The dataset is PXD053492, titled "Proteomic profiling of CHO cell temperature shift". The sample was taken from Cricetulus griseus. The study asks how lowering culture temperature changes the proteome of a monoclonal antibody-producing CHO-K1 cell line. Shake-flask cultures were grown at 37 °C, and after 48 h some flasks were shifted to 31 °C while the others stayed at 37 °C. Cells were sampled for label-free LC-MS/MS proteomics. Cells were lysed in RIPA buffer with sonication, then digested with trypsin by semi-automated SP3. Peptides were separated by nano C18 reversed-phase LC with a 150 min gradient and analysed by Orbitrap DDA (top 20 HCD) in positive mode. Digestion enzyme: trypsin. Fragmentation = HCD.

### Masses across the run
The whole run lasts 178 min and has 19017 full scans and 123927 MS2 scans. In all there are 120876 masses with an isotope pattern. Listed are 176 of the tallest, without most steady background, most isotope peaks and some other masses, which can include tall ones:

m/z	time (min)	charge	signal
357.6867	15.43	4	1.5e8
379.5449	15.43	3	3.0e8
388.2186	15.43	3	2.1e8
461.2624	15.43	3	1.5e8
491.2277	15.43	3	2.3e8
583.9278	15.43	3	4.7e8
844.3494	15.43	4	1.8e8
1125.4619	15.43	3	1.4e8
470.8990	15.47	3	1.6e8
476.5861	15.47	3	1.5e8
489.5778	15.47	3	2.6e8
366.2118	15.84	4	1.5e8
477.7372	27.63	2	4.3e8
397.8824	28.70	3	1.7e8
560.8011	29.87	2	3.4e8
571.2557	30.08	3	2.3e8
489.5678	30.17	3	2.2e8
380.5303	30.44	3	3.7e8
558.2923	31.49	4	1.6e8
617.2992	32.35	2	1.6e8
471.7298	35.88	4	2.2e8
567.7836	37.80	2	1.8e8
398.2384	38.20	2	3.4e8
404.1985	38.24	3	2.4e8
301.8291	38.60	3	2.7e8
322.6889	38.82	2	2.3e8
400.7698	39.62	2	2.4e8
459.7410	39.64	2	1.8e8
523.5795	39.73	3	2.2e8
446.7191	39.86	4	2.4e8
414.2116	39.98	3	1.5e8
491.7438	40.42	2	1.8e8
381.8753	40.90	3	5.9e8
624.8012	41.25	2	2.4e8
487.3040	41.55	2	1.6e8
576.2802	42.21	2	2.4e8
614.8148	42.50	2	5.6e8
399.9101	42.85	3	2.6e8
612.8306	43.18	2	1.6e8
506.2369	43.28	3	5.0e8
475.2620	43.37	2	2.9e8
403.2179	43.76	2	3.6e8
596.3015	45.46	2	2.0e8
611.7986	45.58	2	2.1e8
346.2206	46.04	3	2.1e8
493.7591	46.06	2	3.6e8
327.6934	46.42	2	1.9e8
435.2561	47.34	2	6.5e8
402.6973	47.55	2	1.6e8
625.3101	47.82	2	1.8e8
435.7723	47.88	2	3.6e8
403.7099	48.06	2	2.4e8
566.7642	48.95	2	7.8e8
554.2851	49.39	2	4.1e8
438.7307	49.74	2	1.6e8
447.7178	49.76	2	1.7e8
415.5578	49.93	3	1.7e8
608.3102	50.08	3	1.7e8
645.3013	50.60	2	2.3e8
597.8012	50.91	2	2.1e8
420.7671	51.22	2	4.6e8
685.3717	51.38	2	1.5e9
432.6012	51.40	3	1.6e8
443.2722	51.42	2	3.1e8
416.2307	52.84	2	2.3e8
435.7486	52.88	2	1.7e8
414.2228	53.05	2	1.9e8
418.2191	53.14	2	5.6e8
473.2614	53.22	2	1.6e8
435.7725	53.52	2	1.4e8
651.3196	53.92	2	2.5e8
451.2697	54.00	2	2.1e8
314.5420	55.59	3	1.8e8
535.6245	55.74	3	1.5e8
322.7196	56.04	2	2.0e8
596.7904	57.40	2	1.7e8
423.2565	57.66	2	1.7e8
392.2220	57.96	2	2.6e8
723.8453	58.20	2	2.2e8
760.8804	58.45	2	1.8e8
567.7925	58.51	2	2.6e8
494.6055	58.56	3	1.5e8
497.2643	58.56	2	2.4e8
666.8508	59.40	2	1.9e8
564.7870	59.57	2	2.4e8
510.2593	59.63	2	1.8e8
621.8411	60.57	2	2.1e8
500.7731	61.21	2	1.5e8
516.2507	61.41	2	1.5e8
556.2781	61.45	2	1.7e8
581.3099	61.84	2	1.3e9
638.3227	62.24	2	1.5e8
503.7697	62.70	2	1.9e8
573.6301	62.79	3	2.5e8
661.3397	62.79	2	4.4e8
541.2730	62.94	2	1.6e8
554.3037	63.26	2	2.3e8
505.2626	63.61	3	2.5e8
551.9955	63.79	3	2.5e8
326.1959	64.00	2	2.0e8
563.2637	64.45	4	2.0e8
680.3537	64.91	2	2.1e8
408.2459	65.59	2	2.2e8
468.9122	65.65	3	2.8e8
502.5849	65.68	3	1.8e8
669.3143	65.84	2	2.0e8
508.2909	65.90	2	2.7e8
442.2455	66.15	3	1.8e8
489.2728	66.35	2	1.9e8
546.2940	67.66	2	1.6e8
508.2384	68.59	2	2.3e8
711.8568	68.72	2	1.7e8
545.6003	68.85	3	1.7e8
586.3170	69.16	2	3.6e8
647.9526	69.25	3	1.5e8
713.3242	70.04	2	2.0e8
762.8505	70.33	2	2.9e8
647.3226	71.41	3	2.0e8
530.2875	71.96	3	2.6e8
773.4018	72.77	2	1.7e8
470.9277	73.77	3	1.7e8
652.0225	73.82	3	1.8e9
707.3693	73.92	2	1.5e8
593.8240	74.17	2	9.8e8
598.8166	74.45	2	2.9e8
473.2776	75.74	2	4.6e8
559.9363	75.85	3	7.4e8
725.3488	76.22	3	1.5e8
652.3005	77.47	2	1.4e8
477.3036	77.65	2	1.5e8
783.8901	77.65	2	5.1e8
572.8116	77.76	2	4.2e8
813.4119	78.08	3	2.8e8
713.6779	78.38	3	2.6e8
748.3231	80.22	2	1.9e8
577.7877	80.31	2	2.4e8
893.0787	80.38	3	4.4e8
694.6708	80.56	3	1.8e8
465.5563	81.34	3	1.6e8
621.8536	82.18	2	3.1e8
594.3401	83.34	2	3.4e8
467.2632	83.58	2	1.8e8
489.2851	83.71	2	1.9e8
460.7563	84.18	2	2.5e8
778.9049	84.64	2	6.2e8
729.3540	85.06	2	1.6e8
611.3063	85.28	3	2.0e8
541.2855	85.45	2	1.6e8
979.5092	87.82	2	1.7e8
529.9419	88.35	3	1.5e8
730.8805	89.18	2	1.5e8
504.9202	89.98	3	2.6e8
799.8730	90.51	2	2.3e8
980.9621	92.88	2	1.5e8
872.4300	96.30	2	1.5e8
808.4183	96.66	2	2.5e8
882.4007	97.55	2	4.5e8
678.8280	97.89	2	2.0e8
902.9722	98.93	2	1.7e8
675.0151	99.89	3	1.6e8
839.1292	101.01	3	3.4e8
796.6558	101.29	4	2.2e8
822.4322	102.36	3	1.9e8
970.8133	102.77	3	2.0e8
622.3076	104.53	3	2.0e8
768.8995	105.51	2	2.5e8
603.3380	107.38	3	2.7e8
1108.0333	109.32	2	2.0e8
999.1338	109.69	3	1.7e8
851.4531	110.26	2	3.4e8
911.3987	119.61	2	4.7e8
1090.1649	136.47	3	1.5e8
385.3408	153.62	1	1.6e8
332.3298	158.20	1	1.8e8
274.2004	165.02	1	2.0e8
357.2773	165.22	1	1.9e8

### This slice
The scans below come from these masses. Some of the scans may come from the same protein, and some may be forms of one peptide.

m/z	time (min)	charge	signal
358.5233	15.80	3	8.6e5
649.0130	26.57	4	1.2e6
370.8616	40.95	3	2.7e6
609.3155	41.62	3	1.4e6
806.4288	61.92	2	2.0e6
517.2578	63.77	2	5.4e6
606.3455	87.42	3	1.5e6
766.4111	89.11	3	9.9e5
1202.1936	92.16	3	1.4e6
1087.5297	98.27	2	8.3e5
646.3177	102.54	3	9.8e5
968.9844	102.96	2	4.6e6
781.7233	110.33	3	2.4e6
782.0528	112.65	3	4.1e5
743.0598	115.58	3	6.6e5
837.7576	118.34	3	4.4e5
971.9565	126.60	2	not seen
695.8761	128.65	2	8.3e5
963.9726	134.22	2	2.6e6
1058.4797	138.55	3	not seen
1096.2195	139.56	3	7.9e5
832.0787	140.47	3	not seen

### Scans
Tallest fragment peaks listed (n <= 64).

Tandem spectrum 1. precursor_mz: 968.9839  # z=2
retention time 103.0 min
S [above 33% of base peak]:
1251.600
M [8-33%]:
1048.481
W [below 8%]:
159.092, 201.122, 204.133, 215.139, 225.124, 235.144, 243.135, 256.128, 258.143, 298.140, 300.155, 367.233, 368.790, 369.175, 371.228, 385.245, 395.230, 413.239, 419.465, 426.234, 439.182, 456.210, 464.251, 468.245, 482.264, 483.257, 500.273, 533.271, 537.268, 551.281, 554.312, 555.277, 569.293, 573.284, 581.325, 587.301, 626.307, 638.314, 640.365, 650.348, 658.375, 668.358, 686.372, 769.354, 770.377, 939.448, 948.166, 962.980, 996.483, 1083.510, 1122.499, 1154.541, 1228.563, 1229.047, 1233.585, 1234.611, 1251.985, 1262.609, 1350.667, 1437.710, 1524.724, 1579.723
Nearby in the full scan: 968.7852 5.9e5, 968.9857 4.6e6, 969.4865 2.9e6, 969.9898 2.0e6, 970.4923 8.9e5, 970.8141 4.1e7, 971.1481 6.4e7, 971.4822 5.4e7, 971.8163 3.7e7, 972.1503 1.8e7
Matched peaks: y2 at 204.133 | y6 at 638.314 | y7 at 769.354 | y9 at 939.448 | y10 at 996.483 | y11 at 1083.510 | y12 at 1154.541 | y13 at 1251.600 | y13^2 at 626.307 | y14 at 1350.667 | y15 at 1437.710 | y16 at 1524.724 | b2 at 243.135 | b3 at 300.155 | b4 at 413.239 | b5 at 500.273 | b6 at 587.301 | b7 at 686.372 | y13-18 at 1233.585 | b2-18 at 225.124 | b4-18 at 395.230 | b5-18 at 482.264 | b6-18 at 569.293 | b7-18 at 668.358 | a2 at 215.139 | a4 at 385.245 | a7 at 658.375 | int(LS) at 201.122 | int(PAS) at 256.128 | int(GLS) at 258.143 | int(LGLS) at 371.228 | int(PASGGL) at 483.257
Match: ELGLSSVPASGGLMGVYDGK
Conf.: 99%
Competing matches: none close
Source protein: Prenylcysteine oxidase 1 (Pcyox1, G3HXK8)

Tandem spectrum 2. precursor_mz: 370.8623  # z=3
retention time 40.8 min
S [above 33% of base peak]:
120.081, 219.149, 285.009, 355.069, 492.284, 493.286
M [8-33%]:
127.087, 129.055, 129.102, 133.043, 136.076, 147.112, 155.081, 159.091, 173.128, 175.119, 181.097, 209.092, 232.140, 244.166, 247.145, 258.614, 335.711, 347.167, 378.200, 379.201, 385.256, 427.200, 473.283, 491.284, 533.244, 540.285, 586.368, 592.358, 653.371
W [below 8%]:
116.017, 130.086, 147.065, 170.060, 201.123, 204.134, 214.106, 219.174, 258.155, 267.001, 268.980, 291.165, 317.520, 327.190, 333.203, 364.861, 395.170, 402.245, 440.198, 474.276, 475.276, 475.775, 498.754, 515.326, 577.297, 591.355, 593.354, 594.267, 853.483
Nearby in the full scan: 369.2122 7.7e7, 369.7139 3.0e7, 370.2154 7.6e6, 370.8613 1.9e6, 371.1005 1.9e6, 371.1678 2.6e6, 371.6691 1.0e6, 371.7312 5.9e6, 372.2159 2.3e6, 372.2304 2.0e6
Matched peaks: y1 at 175.119 | y3 at 427.200 | y3^2 at 214.106 | y4 at 540.285 | y5 at 653.371 | y5^2 at 327.190 | y7 at 853.483 | y8^2 at 475.775 | y8^3 at 317.520 | b4-18 at 440.198 | a1 at 133.043 | prec-18^3 at 364.861
Match: C(cam)PSIILHDR
Conf.: 90%
Competing matches: none close
Source protein: Prenylcysteine oxidase 1 (Pcyox1, G3HXK8)

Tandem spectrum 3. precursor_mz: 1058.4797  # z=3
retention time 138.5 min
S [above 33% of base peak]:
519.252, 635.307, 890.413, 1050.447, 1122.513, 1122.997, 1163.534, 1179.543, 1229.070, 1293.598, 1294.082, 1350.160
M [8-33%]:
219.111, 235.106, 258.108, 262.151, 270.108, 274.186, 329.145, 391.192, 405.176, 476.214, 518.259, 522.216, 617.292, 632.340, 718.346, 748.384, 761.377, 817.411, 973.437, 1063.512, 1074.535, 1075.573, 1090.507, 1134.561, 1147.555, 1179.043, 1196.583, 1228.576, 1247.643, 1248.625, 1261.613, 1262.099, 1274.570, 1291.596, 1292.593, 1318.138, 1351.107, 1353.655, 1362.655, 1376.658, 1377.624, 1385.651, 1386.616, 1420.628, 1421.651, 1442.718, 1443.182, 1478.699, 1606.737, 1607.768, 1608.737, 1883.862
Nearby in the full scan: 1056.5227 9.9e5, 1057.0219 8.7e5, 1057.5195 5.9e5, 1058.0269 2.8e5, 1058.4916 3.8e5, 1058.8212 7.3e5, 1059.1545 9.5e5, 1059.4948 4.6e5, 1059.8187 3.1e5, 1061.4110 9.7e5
Matched peaks: y2 at 262.151 | y3 at 391.192 | y4 at 519.252 | y5 at 632.340 | y6 at 761.377 | y7 at 890.413 | y8 at 1050.447 | y9 at 1163.534 | y10 at 1291.596 | y11 at 1420.628 | b5 at 522.216 | b6 at 635.307 | b7 at 748.384 | b10 at 1134.561 | b11 at 1247.643 | b12 at 1362.655 | b14 at 1606.737 | y10-17 at 1274.570 | b3-18 at 270.108 | b6-18 at 617.292 | int(FEQ) at 405.176 | int(FEQL) at 518.259 | y10 13C at 1292.593
Match: DTAYAIIKEELDEDFEQLC(cam)EEIQESR
Conf.: 99%
Competing matches: none close
Source protein: ATPase family AAA domain-containing protein 2 (LOC100756717, A0A9J7GL84)

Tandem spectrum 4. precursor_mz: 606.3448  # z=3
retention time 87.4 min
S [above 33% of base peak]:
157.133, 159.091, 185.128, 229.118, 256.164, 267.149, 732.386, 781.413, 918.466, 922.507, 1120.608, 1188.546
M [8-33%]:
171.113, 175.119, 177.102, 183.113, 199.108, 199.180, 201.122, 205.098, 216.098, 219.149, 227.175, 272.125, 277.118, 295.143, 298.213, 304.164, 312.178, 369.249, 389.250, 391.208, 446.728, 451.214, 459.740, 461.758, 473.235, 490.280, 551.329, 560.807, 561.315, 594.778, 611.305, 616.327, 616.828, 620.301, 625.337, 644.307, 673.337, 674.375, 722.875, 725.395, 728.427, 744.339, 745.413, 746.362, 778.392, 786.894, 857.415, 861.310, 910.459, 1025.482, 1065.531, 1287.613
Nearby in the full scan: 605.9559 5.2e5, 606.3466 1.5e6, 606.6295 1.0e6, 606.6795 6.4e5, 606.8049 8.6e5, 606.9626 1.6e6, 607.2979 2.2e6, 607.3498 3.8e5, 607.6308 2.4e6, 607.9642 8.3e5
Matched peaks: y1 at 175.119 | y2 at 312.178 | y5 at 625.337 | y8 at 922.507 | y8^2 at 461.758 | y10 at 1120.608 | y10^2 at 560.807 | b2 at 185.128 | b3 at 256.164 | b4 at 369.249 | y3-18^2 at 205.098 | y11-17^2 at 616.327 | a2 at 157.133 | int(LAI) at 298.213 | y11-17^2 13C at 616.828
Match: ALAILSQPTPSLVVDHR
Conf.: 99%
Competing matches: none close
Source protein: ATPase family AAA domain-containing protein 2 (LOC100756717, A0A9J7GL84)

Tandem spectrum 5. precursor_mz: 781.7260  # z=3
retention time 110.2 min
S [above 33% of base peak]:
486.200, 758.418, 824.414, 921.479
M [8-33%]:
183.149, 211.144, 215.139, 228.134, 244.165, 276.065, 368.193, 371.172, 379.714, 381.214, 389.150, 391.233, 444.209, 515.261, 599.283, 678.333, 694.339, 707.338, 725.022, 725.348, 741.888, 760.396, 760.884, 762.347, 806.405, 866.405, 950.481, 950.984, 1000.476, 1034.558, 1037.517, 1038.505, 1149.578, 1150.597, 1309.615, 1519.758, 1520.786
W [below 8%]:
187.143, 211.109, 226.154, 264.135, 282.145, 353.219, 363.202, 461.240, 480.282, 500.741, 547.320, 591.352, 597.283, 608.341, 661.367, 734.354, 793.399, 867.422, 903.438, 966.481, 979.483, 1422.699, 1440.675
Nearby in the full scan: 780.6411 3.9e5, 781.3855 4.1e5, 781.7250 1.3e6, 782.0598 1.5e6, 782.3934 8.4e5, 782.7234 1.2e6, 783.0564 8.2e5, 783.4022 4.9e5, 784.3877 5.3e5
Matched peaks: y2 at 244.165 | y3 at 391.233 | y5 at 547.320 | y6 at 661.367 | y7 at 758.418 | y7^2 at 379.714 | y8^2 at 461.240 | y10 at 1149.578 | y13 at 1519.758 | y13^2 at 760.396 | y17^2 at 950.481 | b2 at 228.134 | b4 at 444.209 | b7 at 725.348 | b8 at 824.414 | b9 at 921.479 | b10 at 1034.558 | b12 at 1309.615 | b13 at 1422.699 | y2-18 at 226.154 | b2-17 at 211.109 | b7-18 at 707.338 | b8-18 at 806.405 | int(PI-28) at 183.149 | int(PI) at 211.144 | int(PPS-18) at 264.135 | int(C(cam)D) at 276.065 | int(PPS) at 282.145 | int(PNGV) at 368.193 | int(PIC(cam)) at 371.172 | int(PPSV) at 381.214 | int(IC(cam)D) at 389.150 | int(PIC(cam)D) at 486.200 | int(PNGVF) at 515.261 | int(PPSVPI) at 591.352 | int(PIC(cam)DL) at 599.283 | int(PIC(cam)DLY) at 762.347 | y17^2 13C at 950.984
Match: VQTDPPSVPIC(cam)DLYPNGVFPK
Conf.: 99%
Competing matches: none close
Source protein: Methionine aminopeptidase 2 (Metap2, G3HBJ9)
Further peaks fit a co-eluting peptide: EIGLLADEIEIYGK (2+, m/z 781.92): y4 at 480.282 | y8 at 966.481 | y9 at 1037.517 | y10 at 1150.597

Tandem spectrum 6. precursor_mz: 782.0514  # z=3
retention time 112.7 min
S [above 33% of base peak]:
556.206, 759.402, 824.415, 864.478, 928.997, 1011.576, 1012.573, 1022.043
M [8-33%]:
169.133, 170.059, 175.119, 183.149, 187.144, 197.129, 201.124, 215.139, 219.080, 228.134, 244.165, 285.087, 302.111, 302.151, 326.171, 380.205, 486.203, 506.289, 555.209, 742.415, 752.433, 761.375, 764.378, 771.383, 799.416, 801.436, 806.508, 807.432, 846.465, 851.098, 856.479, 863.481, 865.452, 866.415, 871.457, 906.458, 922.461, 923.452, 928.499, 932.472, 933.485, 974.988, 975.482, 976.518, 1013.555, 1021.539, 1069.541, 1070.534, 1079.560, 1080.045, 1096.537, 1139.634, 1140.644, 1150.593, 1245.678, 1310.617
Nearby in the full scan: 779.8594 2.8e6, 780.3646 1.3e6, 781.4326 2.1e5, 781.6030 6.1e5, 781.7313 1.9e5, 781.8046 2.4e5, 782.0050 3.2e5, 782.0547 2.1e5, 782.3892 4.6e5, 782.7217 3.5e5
Relative to scan 5, the neutral mass is about 0.98 Da heavier. Recurring here: that scan's b2, b8 and y2. Moved by the same mass, divided by the ion's charge: scan 5's y7 to 759.402, y7^2 to 380.205.
Matched peaks: y2 at 244.165 | y7 at 759.402 | y7^2 at 380.205 | y8 at 922.461 | y11 at 1310.617 | b2 at 228.134 | b8 at 824.415
Match: VQTDPPSVPIC(cam)DLYPN(deam)GVFPK
Conf.: 65%
Competing matches: none close
Source protein: Methionine aminopeptidase 2 (Metap2, G3HBJ9), if the peptide is right

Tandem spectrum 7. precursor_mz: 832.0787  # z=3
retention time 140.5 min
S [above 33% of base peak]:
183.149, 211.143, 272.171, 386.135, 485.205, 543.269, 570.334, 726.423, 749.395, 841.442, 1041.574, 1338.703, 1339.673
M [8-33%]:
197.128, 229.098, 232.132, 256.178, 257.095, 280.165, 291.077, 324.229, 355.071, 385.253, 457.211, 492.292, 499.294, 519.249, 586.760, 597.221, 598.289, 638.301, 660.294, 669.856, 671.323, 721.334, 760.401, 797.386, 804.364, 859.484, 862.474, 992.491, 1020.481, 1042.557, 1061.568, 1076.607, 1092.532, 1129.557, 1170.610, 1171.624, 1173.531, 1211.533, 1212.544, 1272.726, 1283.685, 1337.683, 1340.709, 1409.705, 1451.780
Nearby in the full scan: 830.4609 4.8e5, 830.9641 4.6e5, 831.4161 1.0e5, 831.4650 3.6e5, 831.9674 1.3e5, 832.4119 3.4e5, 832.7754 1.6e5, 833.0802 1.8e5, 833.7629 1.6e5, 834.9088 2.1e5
Matched peaks: y2 at 272.171 | y3 at 385.253 | y4 at 499.294 | y5 at 570.334 | y7 at 726.423 | y8 at 841.442 | y10 at 1041.574 | y11 at 1170.610 | y12 at 1283.685 | b2 at 257.095 | b3 at 386.135 | b4 at 485.205 | b5 at 598.289 | b7 at 797.386 | b11 at 1211.533 | y13-17 at 1337.683 | a2 at 229.098 | a4 at 457.211 | y11 13C at 1171.624 | b11 13C at 1212.544
Match: C(pyrocam)LEVLQANDNALESLDGVANLPR
Conf.: 75%
Competing matches: none close
Source protein: Geranylgeranyl transferase type-2 subunit alpha (Rabggta, G3HDD1), if the peptide is right

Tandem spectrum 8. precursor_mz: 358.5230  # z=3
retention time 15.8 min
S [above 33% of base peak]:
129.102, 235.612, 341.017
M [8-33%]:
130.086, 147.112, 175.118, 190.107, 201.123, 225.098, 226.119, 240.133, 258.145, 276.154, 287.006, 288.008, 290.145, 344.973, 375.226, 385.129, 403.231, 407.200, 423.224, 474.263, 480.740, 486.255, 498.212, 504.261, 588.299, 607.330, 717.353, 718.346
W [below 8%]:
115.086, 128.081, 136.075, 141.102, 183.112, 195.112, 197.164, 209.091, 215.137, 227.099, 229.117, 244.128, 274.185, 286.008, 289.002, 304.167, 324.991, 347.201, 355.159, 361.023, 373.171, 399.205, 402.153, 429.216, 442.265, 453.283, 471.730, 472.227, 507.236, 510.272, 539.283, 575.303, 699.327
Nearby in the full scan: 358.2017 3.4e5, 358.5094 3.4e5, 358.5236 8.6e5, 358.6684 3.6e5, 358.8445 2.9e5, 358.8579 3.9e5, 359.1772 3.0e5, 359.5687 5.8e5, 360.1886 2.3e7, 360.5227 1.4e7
Matched peaks: y1 at 175.118 | y2 at 290.145 | y3 at 403.231 | y4 at 474.263 | y5 at 588.299 | y6 at 717.353 | y7^2 at 423.224 | y8^2 at 480.740 | b2 at 229.117 | b4 at 486.255 | y8-18^2 at 471.730 | y8-17^2 at 472.227 | a2 at 201.123 | int(DKE-18) at 355.159 | int(DKE) at 373.171
Match: LDKENALDR
Conf.: 50%
Competing matches: LDKENAIDR [50%]
Leucine and isoleucine cannot be told apart here.
Source protein: Tropomyosin alpha-1 chain-like protein (H671_1g1638, A0A061IPG4)

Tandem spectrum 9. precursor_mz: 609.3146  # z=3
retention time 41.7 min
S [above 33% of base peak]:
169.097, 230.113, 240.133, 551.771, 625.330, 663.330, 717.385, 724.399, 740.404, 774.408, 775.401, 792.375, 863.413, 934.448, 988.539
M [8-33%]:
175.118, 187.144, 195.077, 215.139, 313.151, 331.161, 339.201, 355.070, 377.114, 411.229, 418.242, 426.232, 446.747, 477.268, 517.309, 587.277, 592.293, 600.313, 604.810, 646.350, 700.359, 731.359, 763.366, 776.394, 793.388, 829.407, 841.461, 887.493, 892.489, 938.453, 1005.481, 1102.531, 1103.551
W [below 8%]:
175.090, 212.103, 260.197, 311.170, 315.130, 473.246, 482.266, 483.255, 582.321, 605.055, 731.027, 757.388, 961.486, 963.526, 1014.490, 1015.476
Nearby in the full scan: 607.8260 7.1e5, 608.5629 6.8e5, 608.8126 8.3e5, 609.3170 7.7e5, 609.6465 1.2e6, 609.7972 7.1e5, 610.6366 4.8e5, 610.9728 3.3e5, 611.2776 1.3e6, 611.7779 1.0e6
Matched peaks: y5 at 477.268 | y6 at 592.293 | y7 at 663.330 | y8 at 792.375 | y9 at 863.413 | y10 at 934.448 | y11 at 1005.481 | y12 at 1102.531 | y12^2 at 551.771 | b5 at 483.255 | b7 at 625.330 | b8 at 724.399 | b9^2 at 411.229 | b10 at 892.489 | b10^2 at 446.747 | b11 at 963.526 | b11^2 at 482.266 | a3 at 230.113 | int(PA) at 169.097 | int(PAA) at 240.133 | int(PAAA) at 311.170 | int(GSSV) at 331.161 | int(PAAV) at 339.201
Match: AADKPAAVPAAAEADGSSVK
Conf.: 99%
Competing matches: none close
Source protein: ATPase family AAA domain-containing protein 2 (LOC100756717, A0A9J7GL84)

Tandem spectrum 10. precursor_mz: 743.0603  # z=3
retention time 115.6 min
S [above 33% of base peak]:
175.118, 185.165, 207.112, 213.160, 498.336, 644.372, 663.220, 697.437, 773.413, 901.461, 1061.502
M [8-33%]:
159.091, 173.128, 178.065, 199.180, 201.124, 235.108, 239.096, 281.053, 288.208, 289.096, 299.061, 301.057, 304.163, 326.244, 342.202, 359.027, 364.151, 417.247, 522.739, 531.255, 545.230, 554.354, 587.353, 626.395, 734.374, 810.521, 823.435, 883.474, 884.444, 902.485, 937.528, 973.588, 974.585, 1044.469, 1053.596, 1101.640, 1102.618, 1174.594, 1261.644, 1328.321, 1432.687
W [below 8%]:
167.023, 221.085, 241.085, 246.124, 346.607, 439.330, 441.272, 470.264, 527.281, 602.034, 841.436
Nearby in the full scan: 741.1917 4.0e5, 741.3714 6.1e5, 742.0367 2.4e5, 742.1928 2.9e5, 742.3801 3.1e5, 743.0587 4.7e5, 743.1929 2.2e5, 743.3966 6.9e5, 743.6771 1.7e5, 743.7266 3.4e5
Matched peaks: y1 at 175.118 | y2 at 304.163 | y3 at 417.247 | y5 at 587.353 | y6 at 644.372 | y7 at 773.413 | y8 at 901.461 | y9 at 1061.502 | y9^2 at 531.255 | y10 at 1174.594 | y13 at 1432.687 | b2 at 213.160 | b3 at 326.244 | b4 at 439.330 | b5 at 554.354 | b10 at 1053.596 | y8-18 at 883.474 | y8-17 at 884.444 | y9-17 at 1044.469 | y9-17^2 at 522.739 | a2 at 185.165 | int(SL-28) at 173.128 | int(SL) at 201.124 | int(C(cam)Q) at 289.096 | int(LLD) at 342.202 | int(VLLD) at 441.272 | int(LDLQ) at 470.264
Match: LVLLDLQGNSLC(cam)QEGGILER
Conf.: 99%
Competing matches: none close
Source protein: Geranylgeranyl transferase type-2 subunit alpha (Rabggta, G3HDD1)

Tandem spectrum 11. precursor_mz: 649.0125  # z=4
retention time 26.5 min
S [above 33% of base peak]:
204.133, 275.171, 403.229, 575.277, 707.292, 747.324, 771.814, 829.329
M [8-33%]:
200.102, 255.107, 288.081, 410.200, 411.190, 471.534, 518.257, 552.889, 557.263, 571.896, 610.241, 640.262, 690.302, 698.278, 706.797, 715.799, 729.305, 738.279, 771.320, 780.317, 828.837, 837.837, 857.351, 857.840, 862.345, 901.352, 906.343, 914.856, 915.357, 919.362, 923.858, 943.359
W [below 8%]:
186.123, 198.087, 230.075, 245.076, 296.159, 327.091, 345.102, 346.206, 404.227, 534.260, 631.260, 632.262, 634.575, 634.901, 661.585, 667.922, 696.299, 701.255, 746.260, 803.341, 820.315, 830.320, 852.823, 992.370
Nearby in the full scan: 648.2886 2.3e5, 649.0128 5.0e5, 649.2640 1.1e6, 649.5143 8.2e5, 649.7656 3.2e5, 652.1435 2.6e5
Matched peaks: y2 at 204.133 | y3 at 275.171 | y4 at 346.206 | y5 at 403.229 | y6 at 518.257 | y7 at 575.277 | y8 at 690.302 | y9 at 747.324 | y10 at 862.345 | y11 at 919.362 | b2 at 200.102 | b5 at 557.263 | b12^2 at 715.799 | b13^2 at 780.317 | b14^2 at 837.837 | b16^2 at 923.858 | y2-18 at 186.123 | y9-18 at 729.305 | y11-18 at 901.352 | y16-17^2 at 746.260 | b3-17 at 296.159 | b4-18 at 410.200 | b4-17 at 411.190 | b9-18^2 at 534.260 | b12-18^2 at 706.797 | b12-17^2 at 707.292 | b13-18^2 at 771.320 | b13-17^2 at 771.814 | b14-18^2 at 828.837 | b14-17^2 at 829.329 | b15-18^2 at 857.351 | b15-17^2 at 857.840 | b16-18^2 at 914.856 | b16-17^2 at 915.357 | b17-18^2 at 943.359 | int(GDG) at 230.075 | int(DE) at 245.076 | int(DGD) at 288.081 | int(DGDG) at 345.102
Match: QALDEKERDDDDEDGDGDGDGAAGK
Conf.: 99%
Competing matches: none close
Source protein: Methionine aminopeptidase 2 (Metap2, G3HBJ9)

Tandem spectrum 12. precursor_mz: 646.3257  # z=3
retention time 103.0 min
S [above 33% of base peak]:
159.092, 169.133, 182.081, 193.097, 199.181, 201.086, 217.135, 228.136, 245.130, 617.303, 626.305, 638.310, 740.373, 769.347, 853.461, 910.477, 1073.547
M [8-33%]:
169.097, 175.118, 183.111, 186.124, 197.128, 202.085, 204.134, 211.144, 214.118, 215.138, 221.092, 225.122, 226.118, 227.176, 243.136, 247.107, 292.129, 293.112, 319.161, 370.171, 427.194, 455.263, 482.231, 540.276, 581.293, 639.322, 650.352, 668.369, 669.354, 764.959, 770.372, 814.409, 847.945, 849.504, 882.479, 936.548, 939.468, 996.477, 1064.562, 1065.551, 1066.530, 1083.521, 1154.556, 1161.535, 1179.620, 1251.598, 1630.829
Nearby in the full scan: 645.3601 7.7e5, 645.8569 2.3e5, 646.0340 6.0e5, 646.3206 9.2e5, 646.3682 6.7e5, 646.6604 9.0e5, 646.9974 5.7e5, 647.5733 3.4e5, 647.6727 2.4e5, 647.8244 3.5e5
The same neutral mass as scan 1, at another charge and at about the same time. Shared peaks include scan 1's y6, y7, y9, y10, y11, y12, y13 and y13^2.
Matched peaks: y2 at 204.134 | y3 at 319.161 | y4 at 482.231 | y5 at 581.293 | y6 at 638.310 | y7 at 769.347 | y9 at 939.468 | y10 at 996.477 | y11 at 1083.521 | y12 at 1154.556 | y13 at 1251.598 | y13^2 at 626.305 | b2 at 243.136 | y2-18 at 186.124 | y13-18^2 at 617.303 | b2-18 at 225.122 | b7-18 at 668.369 | a2 at 215.138 | int(GGL) at 228.136 | int(PASGG) at 370.171
Match: ELGLSSVPASGGLMGVYDGK
Conf.: 99%
Competing matches: none close
Source protein: Prenylcysteine oxidase 1 (Pcyox1, G3HXK8)

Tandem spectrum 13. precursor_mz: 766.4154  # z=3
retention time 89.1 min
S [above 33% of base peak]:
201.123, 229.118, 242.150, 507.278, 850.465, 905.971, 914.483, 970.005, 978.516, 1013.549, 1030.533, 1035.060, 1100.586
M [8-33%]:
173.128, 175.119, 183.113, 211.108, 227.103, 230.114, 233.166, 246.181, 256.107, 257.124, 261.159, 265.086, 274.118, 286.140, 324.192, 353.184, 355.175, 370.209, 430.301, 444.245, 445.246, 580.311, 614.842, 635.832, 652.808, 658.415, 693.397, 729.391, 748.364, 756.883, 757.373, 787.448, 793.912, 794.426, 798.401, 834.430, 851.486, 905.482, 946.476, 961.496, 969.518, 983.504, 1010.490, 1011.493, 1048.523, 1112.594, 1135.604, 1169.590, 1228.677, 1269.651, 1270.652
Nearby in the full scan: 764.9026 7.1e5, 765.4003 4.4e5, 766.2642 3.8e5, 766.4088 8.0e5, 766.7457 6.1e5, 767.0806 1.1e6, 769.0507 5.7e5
Matched peaks: y2 at 246.181 | y4 at 430.301 | y6 at 658.415 | y7 at 787.448 | y9 at 1013.549 | y9^2 at 507.278 | y10 at 1100.586 | y11 at 1228.677 | y11^2 at 614.842 | y13^2 at 729.391 | y14^2 at 793.912 | y15^2 at 850.465 | y16^2 at 914.483 | y17^2 at 978.516 | y18^2 at 1035.060 | b2 at 229.118 | y16-18^2 at 905.482 | y16-17^2 at 905.971 | y17-18^2 at 969.518 | b2-18 at 211.108 | b3-18 at 324.192 | b5-18 at 580.311 | b6-18 at 693.397 | a2 at 201.123 | int(PE) at 227.103 | int(TQ) at 230.114 | int(LQ) at 242.150 | int(QQ) at 257.124 | int(LQQ) at 370.209
Match: EVLQQLETQKSPEELDALVK
Conf.: 90%
Competing matches: none close
Source protein: Geranylgeranyl transferase type-2 subunit alpha (Rabggta, G3HDD1)

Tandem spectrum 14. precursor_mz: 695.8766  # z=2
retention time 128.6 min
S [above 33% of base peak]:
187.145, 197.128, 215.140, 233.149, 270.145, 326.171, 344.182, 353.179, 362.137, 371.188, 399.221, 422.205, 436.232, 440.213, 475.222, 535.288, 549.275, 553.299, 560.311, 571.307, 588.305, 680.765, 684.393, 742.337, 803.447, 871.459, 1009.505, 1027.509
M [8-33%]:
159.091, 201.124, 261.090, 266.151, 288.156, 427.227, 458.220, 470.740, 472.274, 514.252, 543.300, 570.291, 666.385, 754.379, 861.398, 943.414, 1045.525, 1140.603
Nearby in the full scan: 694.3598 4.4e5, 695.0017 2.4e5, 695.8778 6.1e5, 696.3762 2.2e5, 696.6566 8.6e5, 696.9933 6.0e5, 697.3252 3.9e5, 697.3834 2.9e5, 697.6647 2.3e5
Matched peaks: y2 at 233.149 | y8 at 803.447 | b2 at 215.140 | b3 at 344.182 | b4 at 475.222 | b5 at 588.305 | b8 at 871.459 | b10 at 1045.525 | b2-18 at 197.128 | b3-18 at 326.171 | b5-18 at 570.291 | b7-18 at 754.379 | b10-18 at 1027.509 | b11-18 at 1140.603 | a2 at 187.145 | a5 at 560.311 | int(SI) at 201.124 | int(EM) at 261.090 | int(SSI-18) at 270.145 | int(SSI) at 288.156 | int(TEM) at 362.137 | int(PSVSSI) at 571.307
Match: LTEMLPSVSSILT
Conf.: 99%
Competing matches: none close
Source protein: Geranylgeranyl transferase type-2 subunit alpha (Rabggta, G3HDD1)

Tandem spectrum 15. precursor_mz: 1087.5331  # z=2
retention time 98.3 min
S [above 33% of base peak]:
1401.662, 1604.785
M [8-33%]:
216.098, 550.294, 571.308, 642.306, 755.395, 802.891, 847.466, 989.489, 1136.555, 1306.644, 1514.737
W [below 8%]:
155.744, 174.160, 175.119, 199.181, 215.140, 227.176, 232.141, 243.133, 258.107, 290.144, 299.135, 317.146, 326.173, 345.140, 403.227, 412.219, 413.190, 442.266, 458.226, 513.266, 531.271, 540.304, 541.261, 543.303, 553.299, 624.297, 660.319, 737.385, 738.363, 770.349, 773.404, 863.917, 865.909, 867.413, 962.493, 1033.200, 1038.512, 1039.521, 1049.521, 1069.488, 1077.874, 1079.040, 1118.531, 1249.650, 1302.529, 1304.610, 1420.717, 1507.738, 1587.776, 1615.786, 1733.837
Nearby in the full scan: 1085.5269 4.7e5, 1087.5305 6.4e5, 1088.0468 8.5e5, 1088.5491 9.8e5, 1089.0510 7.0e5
Matched peaks: y1 at 175.119 | y2 at 232.141 | y9 at 989.489 | y10 at 1118.531 | y11 at 1304.610 | y12 at 1401.662 | y13 at 1514.737 | y14 at 1615.786 | b2 at 243.133 | b6 at 660.319 | b7 at 773.404 | y15-17^2 at 863.917 | b3-18 at 326.173 | b5-18 at 541.261 | b6-18 at 642.306 | b7-18 at 755.395 | a2 at 215.140 | int(SQ) at 216.098 | int(TSQ-18) at 299.135 | int(TSQ) at 317.146
Match: ELTSQTLPWEPESTETLGR
Conf.: 99%
Competing matches: none close
Source protein: Protein scribble homolog (Scrib, A0A9J7FGR0)
Further peaks fit a co-eluting peptide: LLSQEPSNGISSDPTVFLDR (2+, m/z 1088.04): b2 at 227.176 | y2 at 290.144 | y3 at 403.227 | b4 at 442.266 | y4 at 550.294 | b5 at 571.308 | y7 at 847.466 | y8 at 962.493 | y9 at 1049.521 | y10 at 1136.555 | y14 at 1507.738 | y15 at 1604.785 | y16 at 1733.837

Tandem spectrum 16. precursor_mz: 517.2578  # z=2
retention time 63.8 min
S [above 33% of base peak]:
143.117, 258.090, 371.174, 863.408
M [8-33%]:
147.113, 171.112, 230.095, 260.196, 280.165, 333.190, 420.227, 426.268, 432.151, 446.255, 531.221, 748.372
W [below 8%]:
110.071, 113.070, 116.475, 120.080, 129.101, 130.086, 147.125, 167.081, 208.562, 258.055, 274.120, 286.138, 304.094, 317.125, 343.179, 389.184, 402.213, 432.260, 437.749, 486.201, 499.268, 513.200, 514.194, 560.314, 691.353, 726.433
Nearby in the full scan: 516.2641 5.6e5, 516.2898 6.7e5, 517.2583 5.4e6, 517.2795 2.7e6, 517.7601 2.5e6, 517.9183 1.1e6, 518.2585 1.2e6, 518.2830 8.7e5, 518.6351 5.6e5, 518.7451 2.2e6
Matched peaks: y1 at 147.113 | y2 at 333.190 | y3 at 432.260 | y4 at 560.314 | y5 at 691.353 | y6 at 748.372 | y7 at 863.408 | b2 at 171.112 | b3 at 286.138 | y1-18 at 129.101 | y1-17 at 130.086 | a2 at 143.117 | int(DGM) at 304.094 | int(GMQ) at 317.125 | int(DGMQ) at 432.151
Match: AVDGMQVWK
Conf.: 99%
Competing matches: none close
Source protein: Prenylcysteine oxidase 1 (Pcyox1, G3HXK8)

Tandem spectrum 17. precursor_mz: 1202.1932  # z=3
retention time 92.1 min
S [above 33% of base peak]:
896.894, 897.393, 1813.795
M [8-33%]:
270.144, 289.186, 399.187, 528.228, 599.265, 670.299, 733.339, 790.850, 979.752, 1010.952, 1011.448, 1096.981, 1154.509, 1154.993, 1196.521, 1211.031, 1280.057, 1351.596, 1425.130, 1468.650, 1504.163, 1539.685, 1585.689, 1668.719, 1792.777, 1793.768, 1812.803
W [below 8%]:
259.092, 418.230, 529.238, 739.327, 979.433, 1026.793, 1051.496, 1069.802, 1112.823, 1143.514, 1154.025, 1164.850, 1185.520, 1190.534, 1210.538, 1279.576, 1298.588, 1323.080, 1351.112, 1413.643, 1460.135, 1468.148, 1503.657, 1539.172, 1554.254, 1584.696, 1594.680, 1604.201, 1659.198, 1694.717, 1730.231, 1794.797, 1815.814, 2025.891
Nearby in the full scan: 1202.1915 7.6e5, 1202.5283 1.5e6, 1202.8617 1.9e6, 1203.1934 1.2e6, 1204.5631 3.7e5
Matched peaks: y3 at 289.186 | y4 at 418.230 | y11 at 1051.496 | y14^2 at 733.339 | y15^2 at 790.850 | y17 at 1792.777 | y17^2 at 896.894 | y19^2 at 1010.952 | y21^2 at 1096.981 | y23^2 at 1210.538 | y26^2 at 1351.112 | y28^2 at 1468.148 | y29^2 at 1503.657 | y30^2 at 1539.172 | b3 at 270.144 | b4 at 399.187 | b5 at 528.228 | b6 at 599.265 | b7 at 670.299 | b12 at 1185.520 | b13 at 1298.588 | b16 at 1584.696 | b18 at 1812.803 | y31-18^2 at 1594.680 | y32-18^2 at 1659.198 | b8-18 at 739.327 | b18-18 at 1794.797 | b31-17^2 at 1585.689 | prec-17^3 at 1196.521 | int(EE) at 259.092 | y17^2 13C at 897.393 | y19^2 13C at 1011.448 | y23^2 13C at 1211.031 | y30^2 13C at 1539.685 | y17 13C at 1793.768 | b18 13C at 1813.795
Match: (ac)-AGVEEAASFGSHLNGDLDPDDREEGTSSTAEEAAK
Conf.: 90%
Competing matches: none close
Source protein: Methionine aminopeptidase 2 (Metap2, G3HBJ9)

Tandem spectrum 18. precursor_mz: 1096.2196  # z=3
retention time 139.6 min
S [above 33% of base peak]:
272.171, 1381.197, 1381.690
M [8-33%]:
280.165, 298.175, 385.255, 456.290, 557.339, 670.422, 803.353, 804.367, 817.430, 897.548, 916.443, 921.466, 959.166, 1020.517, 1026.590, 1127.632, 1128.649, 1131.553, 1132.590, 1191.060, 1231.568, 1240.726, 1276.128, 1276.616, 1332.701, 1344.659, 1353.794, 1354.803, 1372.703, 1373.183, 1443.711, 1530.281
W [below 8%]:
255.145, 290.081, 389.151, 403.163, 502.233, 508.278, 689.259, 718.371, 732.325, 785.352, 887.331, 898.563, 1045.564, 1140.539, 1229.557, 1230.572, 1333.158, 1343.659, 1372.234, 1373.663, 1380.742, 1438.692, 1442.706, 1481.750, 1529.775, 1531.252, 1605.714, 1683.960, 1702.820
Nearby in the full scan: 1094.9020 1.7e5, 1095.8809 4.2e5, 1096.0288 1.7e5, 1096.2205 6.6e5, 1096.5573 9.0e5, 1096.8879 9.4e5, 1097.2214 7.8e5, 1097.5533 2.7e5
Matched peaks: y2 at 272.171 | y3 at 385.255 | y4 at 456.290 | y5 at 557.339 | y6 at 670.422 | y8 at 897.548 | y9 at 1026.590 | y10 at 1127.632 | y11 at 1240.726 | y12 at 1353.794 | b3 at 403.163 | b4 at 502.233 | b6 at 732.325 | b7 at 803.353 | b8 at 916.443 | y2-17 at 255.145 | b7-18 at 785.352 | y12 13C at 1354.803
Match: LC(cam)EVTEAIGDC(cam)ENLSELILTENLLTALPR
Conf.: 99%
Competing matches: none close
Source protein: Protein scribble homolog (Scrib, A0A9J7FGR0)

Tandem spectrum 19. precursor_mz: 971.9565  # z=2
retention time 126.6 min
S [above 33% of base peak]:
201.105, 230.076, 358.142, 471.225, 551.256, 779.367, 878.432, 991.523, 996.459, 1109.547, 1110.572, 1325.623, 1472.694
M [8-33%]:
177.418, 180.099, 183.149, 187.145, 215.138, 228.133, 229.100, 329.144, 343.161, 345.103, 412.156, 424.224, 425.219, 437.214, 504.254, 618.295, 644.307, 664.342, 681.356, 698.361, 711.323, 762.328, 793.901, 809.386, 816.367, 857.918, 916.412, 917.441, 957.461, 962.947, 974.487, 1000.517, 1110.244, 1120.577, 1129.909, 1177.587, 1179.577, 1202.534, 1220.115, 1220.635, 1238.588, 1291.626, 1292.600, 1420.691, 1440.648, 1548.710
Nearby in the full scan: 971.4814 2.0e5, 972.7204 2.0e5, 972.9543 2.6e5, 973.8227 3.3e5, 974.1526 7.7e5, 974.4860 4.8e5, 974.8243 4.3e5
Matched peaks: none
Match: not identified

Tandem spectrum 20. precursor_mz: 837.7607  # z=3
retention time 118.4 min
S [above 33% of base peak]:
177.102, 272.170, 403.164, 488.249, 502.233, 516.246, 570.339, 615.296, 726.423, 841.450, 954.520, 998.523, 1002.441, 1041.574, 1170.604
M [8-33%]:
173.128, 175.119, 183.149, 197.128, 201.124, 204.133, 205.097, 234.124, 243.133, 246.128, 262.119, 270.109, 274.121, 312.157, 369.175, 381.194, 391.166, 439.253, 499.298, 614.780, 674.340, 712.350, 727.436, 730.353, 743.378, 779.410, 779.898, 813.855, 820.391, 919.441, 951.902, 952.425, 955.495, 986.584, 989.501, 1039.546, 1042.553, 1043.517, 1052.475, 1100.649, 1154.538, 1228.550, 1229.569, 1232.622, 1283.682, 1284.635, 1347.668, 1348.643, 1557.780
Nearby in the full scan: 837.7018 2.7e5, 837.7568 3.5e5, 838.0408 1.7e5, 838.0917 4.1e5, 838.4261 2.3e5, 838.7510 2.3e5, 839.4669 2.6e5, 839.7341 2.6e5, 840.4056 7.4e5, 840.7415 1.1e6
Matched peaks: y1 at 175.119 | y2 at 272.170 | y4 at 499.298 | y5 at 570.339 | y7 at 726.423 | y8 at 841.450 | y9 at 954.520 | y10 at 1041.574 | y11 at 1170.604 | y12 at 1283.682 | b2 at 274.121 | b3 at 403.164 | b4 at 502.233 | b6 at 743.378 | b11 at 1228.550 | a2 at 246.128
Match: C(cam)LEVLQANDNALESLDGVANLPR
Conf.: 90%
Competing matches: none close
Source protein: Geranylgeranyl transferase type-2 subunit alpha (Rabggta, G3HDD1)

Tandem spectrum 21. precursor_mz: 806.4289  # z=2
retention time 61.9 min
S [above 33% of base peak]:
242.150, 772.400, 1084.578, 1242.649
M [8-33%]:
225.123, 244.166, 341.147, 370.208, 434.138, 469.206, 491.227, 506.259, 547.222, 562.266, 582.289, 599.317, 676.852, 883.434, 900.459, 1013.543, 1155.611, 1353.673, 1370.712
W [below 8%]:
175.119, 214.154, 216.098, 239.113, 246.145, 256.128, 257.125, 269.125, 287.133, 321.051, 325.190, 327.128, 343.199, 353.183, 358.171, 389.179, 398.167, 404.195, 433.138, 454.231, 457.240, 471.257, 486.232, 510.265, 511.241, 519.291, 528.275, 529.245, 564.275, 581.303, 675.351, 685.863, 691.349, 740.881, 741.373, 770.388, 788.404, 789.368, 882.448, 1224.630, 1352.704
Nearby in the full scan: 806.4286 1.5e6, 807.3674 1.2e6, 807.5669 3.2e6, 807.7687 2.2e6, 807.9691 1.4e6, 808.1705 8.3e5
Matched peaks: y2 at 244.166 | y3 at 404.195 | y4 at 491.227 | y5 at 562.266 | y6 at 675.351 | y7 at 772.400 | y8 at 900.459 | y9 at 1013.543 | y10 at 1084.578 | y11 at 1155.611 | y12 at 1242.649 | y13 at 1370.712 | y13^2 at 685.863 | b2 at 242.150 | b3 at 370.208 | b4 at 457.240 | b5 at 528.275 | b6 at 599.317 | y8-18 at 882.448 | y8-17 at 883.434 | y12-18 at 1224.630 | y13-18 at 1352.704 | y13-17 at 1353.673 | y13-18^2 at 676.852 | y14-18^2 at 740.881 | y14-17^2 at 741.373 | b2-17 at 225.123 | b3-17 at 353.183 | b5-18 at 510.265 | b6-18 at 581.303 | b6-17 at 582.289 | a2 at 214.154 | int(QS) at 216.098 | int(QQ) at 257.125 | int(QSA-18) at 269.125 | int(QSA) at 287.133 | int(SAAL) at 343.199 | int(QSAA) at 358.171 | int(PLASC(cam)) at 529.245
Match: LQQSAALQPLASC(cam)PK
Conf.: 99%
Competing matches: none close
Source protein: Geranylgeranyl transferase type-2 subunit alpha (Rabggta, G3HDD1)

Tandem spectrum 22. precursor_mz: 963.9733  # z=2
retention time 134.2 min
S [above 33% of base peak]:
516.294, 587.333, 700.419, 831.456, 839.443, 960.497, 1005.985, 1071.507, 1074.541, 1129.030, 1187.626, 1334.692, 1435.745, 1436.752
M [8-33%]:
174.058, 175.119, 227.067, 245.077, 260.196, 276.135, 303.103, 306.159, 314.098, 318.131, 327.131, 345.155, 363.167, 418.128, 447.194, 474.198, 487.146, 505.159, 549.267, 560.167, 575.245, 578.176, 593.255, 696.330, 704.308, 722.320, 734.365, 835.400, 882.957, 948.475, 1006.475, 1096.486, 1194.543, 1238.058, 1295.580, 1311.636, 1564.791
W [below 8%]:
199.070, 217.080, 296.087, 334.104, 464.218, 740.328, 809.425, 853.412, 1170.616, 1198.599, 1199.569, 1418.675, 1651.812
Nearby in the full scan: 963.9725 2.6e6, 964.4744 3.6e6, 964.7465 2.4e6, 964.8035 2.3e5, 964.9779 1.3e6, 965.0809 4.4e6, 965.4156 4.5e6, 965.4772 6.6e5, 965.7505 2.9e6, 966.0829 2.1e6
Matched peaks: y1 at 175.119 | y2 at 306.159 | y4 at 516.294 | y5 at 587.333 | y6 at 700.419 | y7 at 831.456 | y8 at 960.497 | y9 at 1074.541 | y10 at 1187.626 | y11 at 1334.692 | y12 at 1435.745 | y13 at 1564.791 | y14 at 1651.812 | b3 at 276.135 | b4 at 363.167 | b6 at 593.255 | b7 at 740.328 | b8 at 853.412 | b10 at 1096.486 | y10-17 at 1170.616 | b4-18 at 345.155 | b5-18 at 474.198 | b6-18 at 575.245 | b7-18 at 722.320 | b8-18 at 835.400 | int(SE-18) at 199.070 | int(SE) at 217.080 | int(SET) at 318.131 | y12 13C at 1436.752
Match: AGFSETFLNEMIAPIMR
Conf.: 99%
Competing matches: none close
Source protein: Prenylcysteine oxidase 1 (Pcyox1, G3HXK8)

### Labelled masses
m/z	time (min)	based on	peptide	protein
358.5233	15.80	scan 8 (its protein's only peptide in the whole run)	LDKENALDR (I or L uncertain)	Tropomyosin alpha-1 chain-like protein (A0A061IPG4) (rests on one peptide)
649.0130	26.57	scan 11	QALDEKERDDDDEDGDGDGDGAAGK	Metap2
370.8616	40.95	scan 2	C(cam)PSIILHDR	Pcyox1
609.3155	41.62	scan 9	AADKPAAVPAAAEADGSSVK	ATPase family AAA domain-containing protein 2 (A0A9J7GL84)
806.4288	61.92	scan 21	LQQSAALQPLASC(cam)PK	Rabggta
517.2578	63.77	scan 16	AVDGMQVWK	Pcyox1
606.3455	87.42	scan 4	ALAILSQPTPSLVVDHR	ATPase family AAA domain-containing protein 2 (A0A9J7GL84)
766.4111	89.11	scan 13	EVLQQLETQKSPEELDALVK	Rabggta
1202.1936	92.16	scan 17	(ac)-AGVEEAASFGSHLNGDLDPDDREEGTSSTAEEAAK	Metap2
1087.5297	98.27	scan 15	ELTSQTLPWEPESTETLGR	Scrib
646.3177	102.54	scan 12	ELGLSSVPASGGLMGVYDGK	Pcyox1
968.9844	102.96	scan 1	ELGLSSVPASGGLMGVYDGK	Pcyox1
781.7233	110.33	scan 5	VQTDPPSVPIC(cam)DLYPNGVFPK	Metap2
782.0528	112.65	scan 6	VQTDPPSVPIC(cam)DLYPN(deam)GVFPK (uncertain)	Metap2, if the peptide is right
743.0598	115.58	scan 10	LVLLDLQGNSLC(cam)QEGGILER	Rabggta
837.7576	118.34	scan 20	C(cam)LEVLQANDNALESLDGVANLPR	Rabggta
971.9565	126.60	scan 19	unknown	-
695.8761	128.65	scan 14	LTEMLPSVSSILT	Rabggta
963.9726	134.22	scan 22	AGFSETFLNEMIAPIMR	Pcyox1
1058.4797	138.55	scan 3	DTAYAIIKEELDEDFEQLC(cam)EEIQESR	ATPase family AAA domain-containing protein 2 (A0A9J7GL84)
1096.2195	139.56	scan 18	LC(cam)EVTEAIGDC(cam)ENLSELILTENLLTALPR	Scrib
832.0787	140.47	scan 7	C(pyrocam)LEVLQANDNALESLDGVANLPR (uncertain)	Rabggta, if the peptide is right

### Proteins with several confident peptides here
- Scans 1, 2, 12, 16 and 22: 4 peptides of Prenylcysteine oxidase 1 (Pcyox1, G3HXK8). These scans cover residues 105-124, 206-222, 398-406 and 445-453 of its 505 residues.
- Scans 3, 4 and 9: 3 peptides of ATPase family AAA domain-containing protein 2 (LOC100756717, A0A9J7GL84). These scans cover residues 45-64, 1070-1095 and 1303-1319 of its 1379 residues.
- Scans 5, 11 and 17: 3 peptides of Methionine aminopeptidase 2 (Metap2, G3HBJ9). These scans cover residues 2-36, 74-98 and 111-131 of its 478 residues. Scan 6 may belong here too.
- Scans 10, 13, 14, 20 and 21: 5 peptides of Geranylgeranyl transferase type-2 subunit alpha (Rabggta, G3HDD1). These scans cover residues 71-90, 487-509 and 520-567 of its 567 residues. Scan 7 may belong here too.
- Scans 15 and 18: 2 peptides of Protein scribble homolog (Scrib, A0A9J7FGR0). These scans cover residues 278-306 and 1225-1243 of its 1663 residues.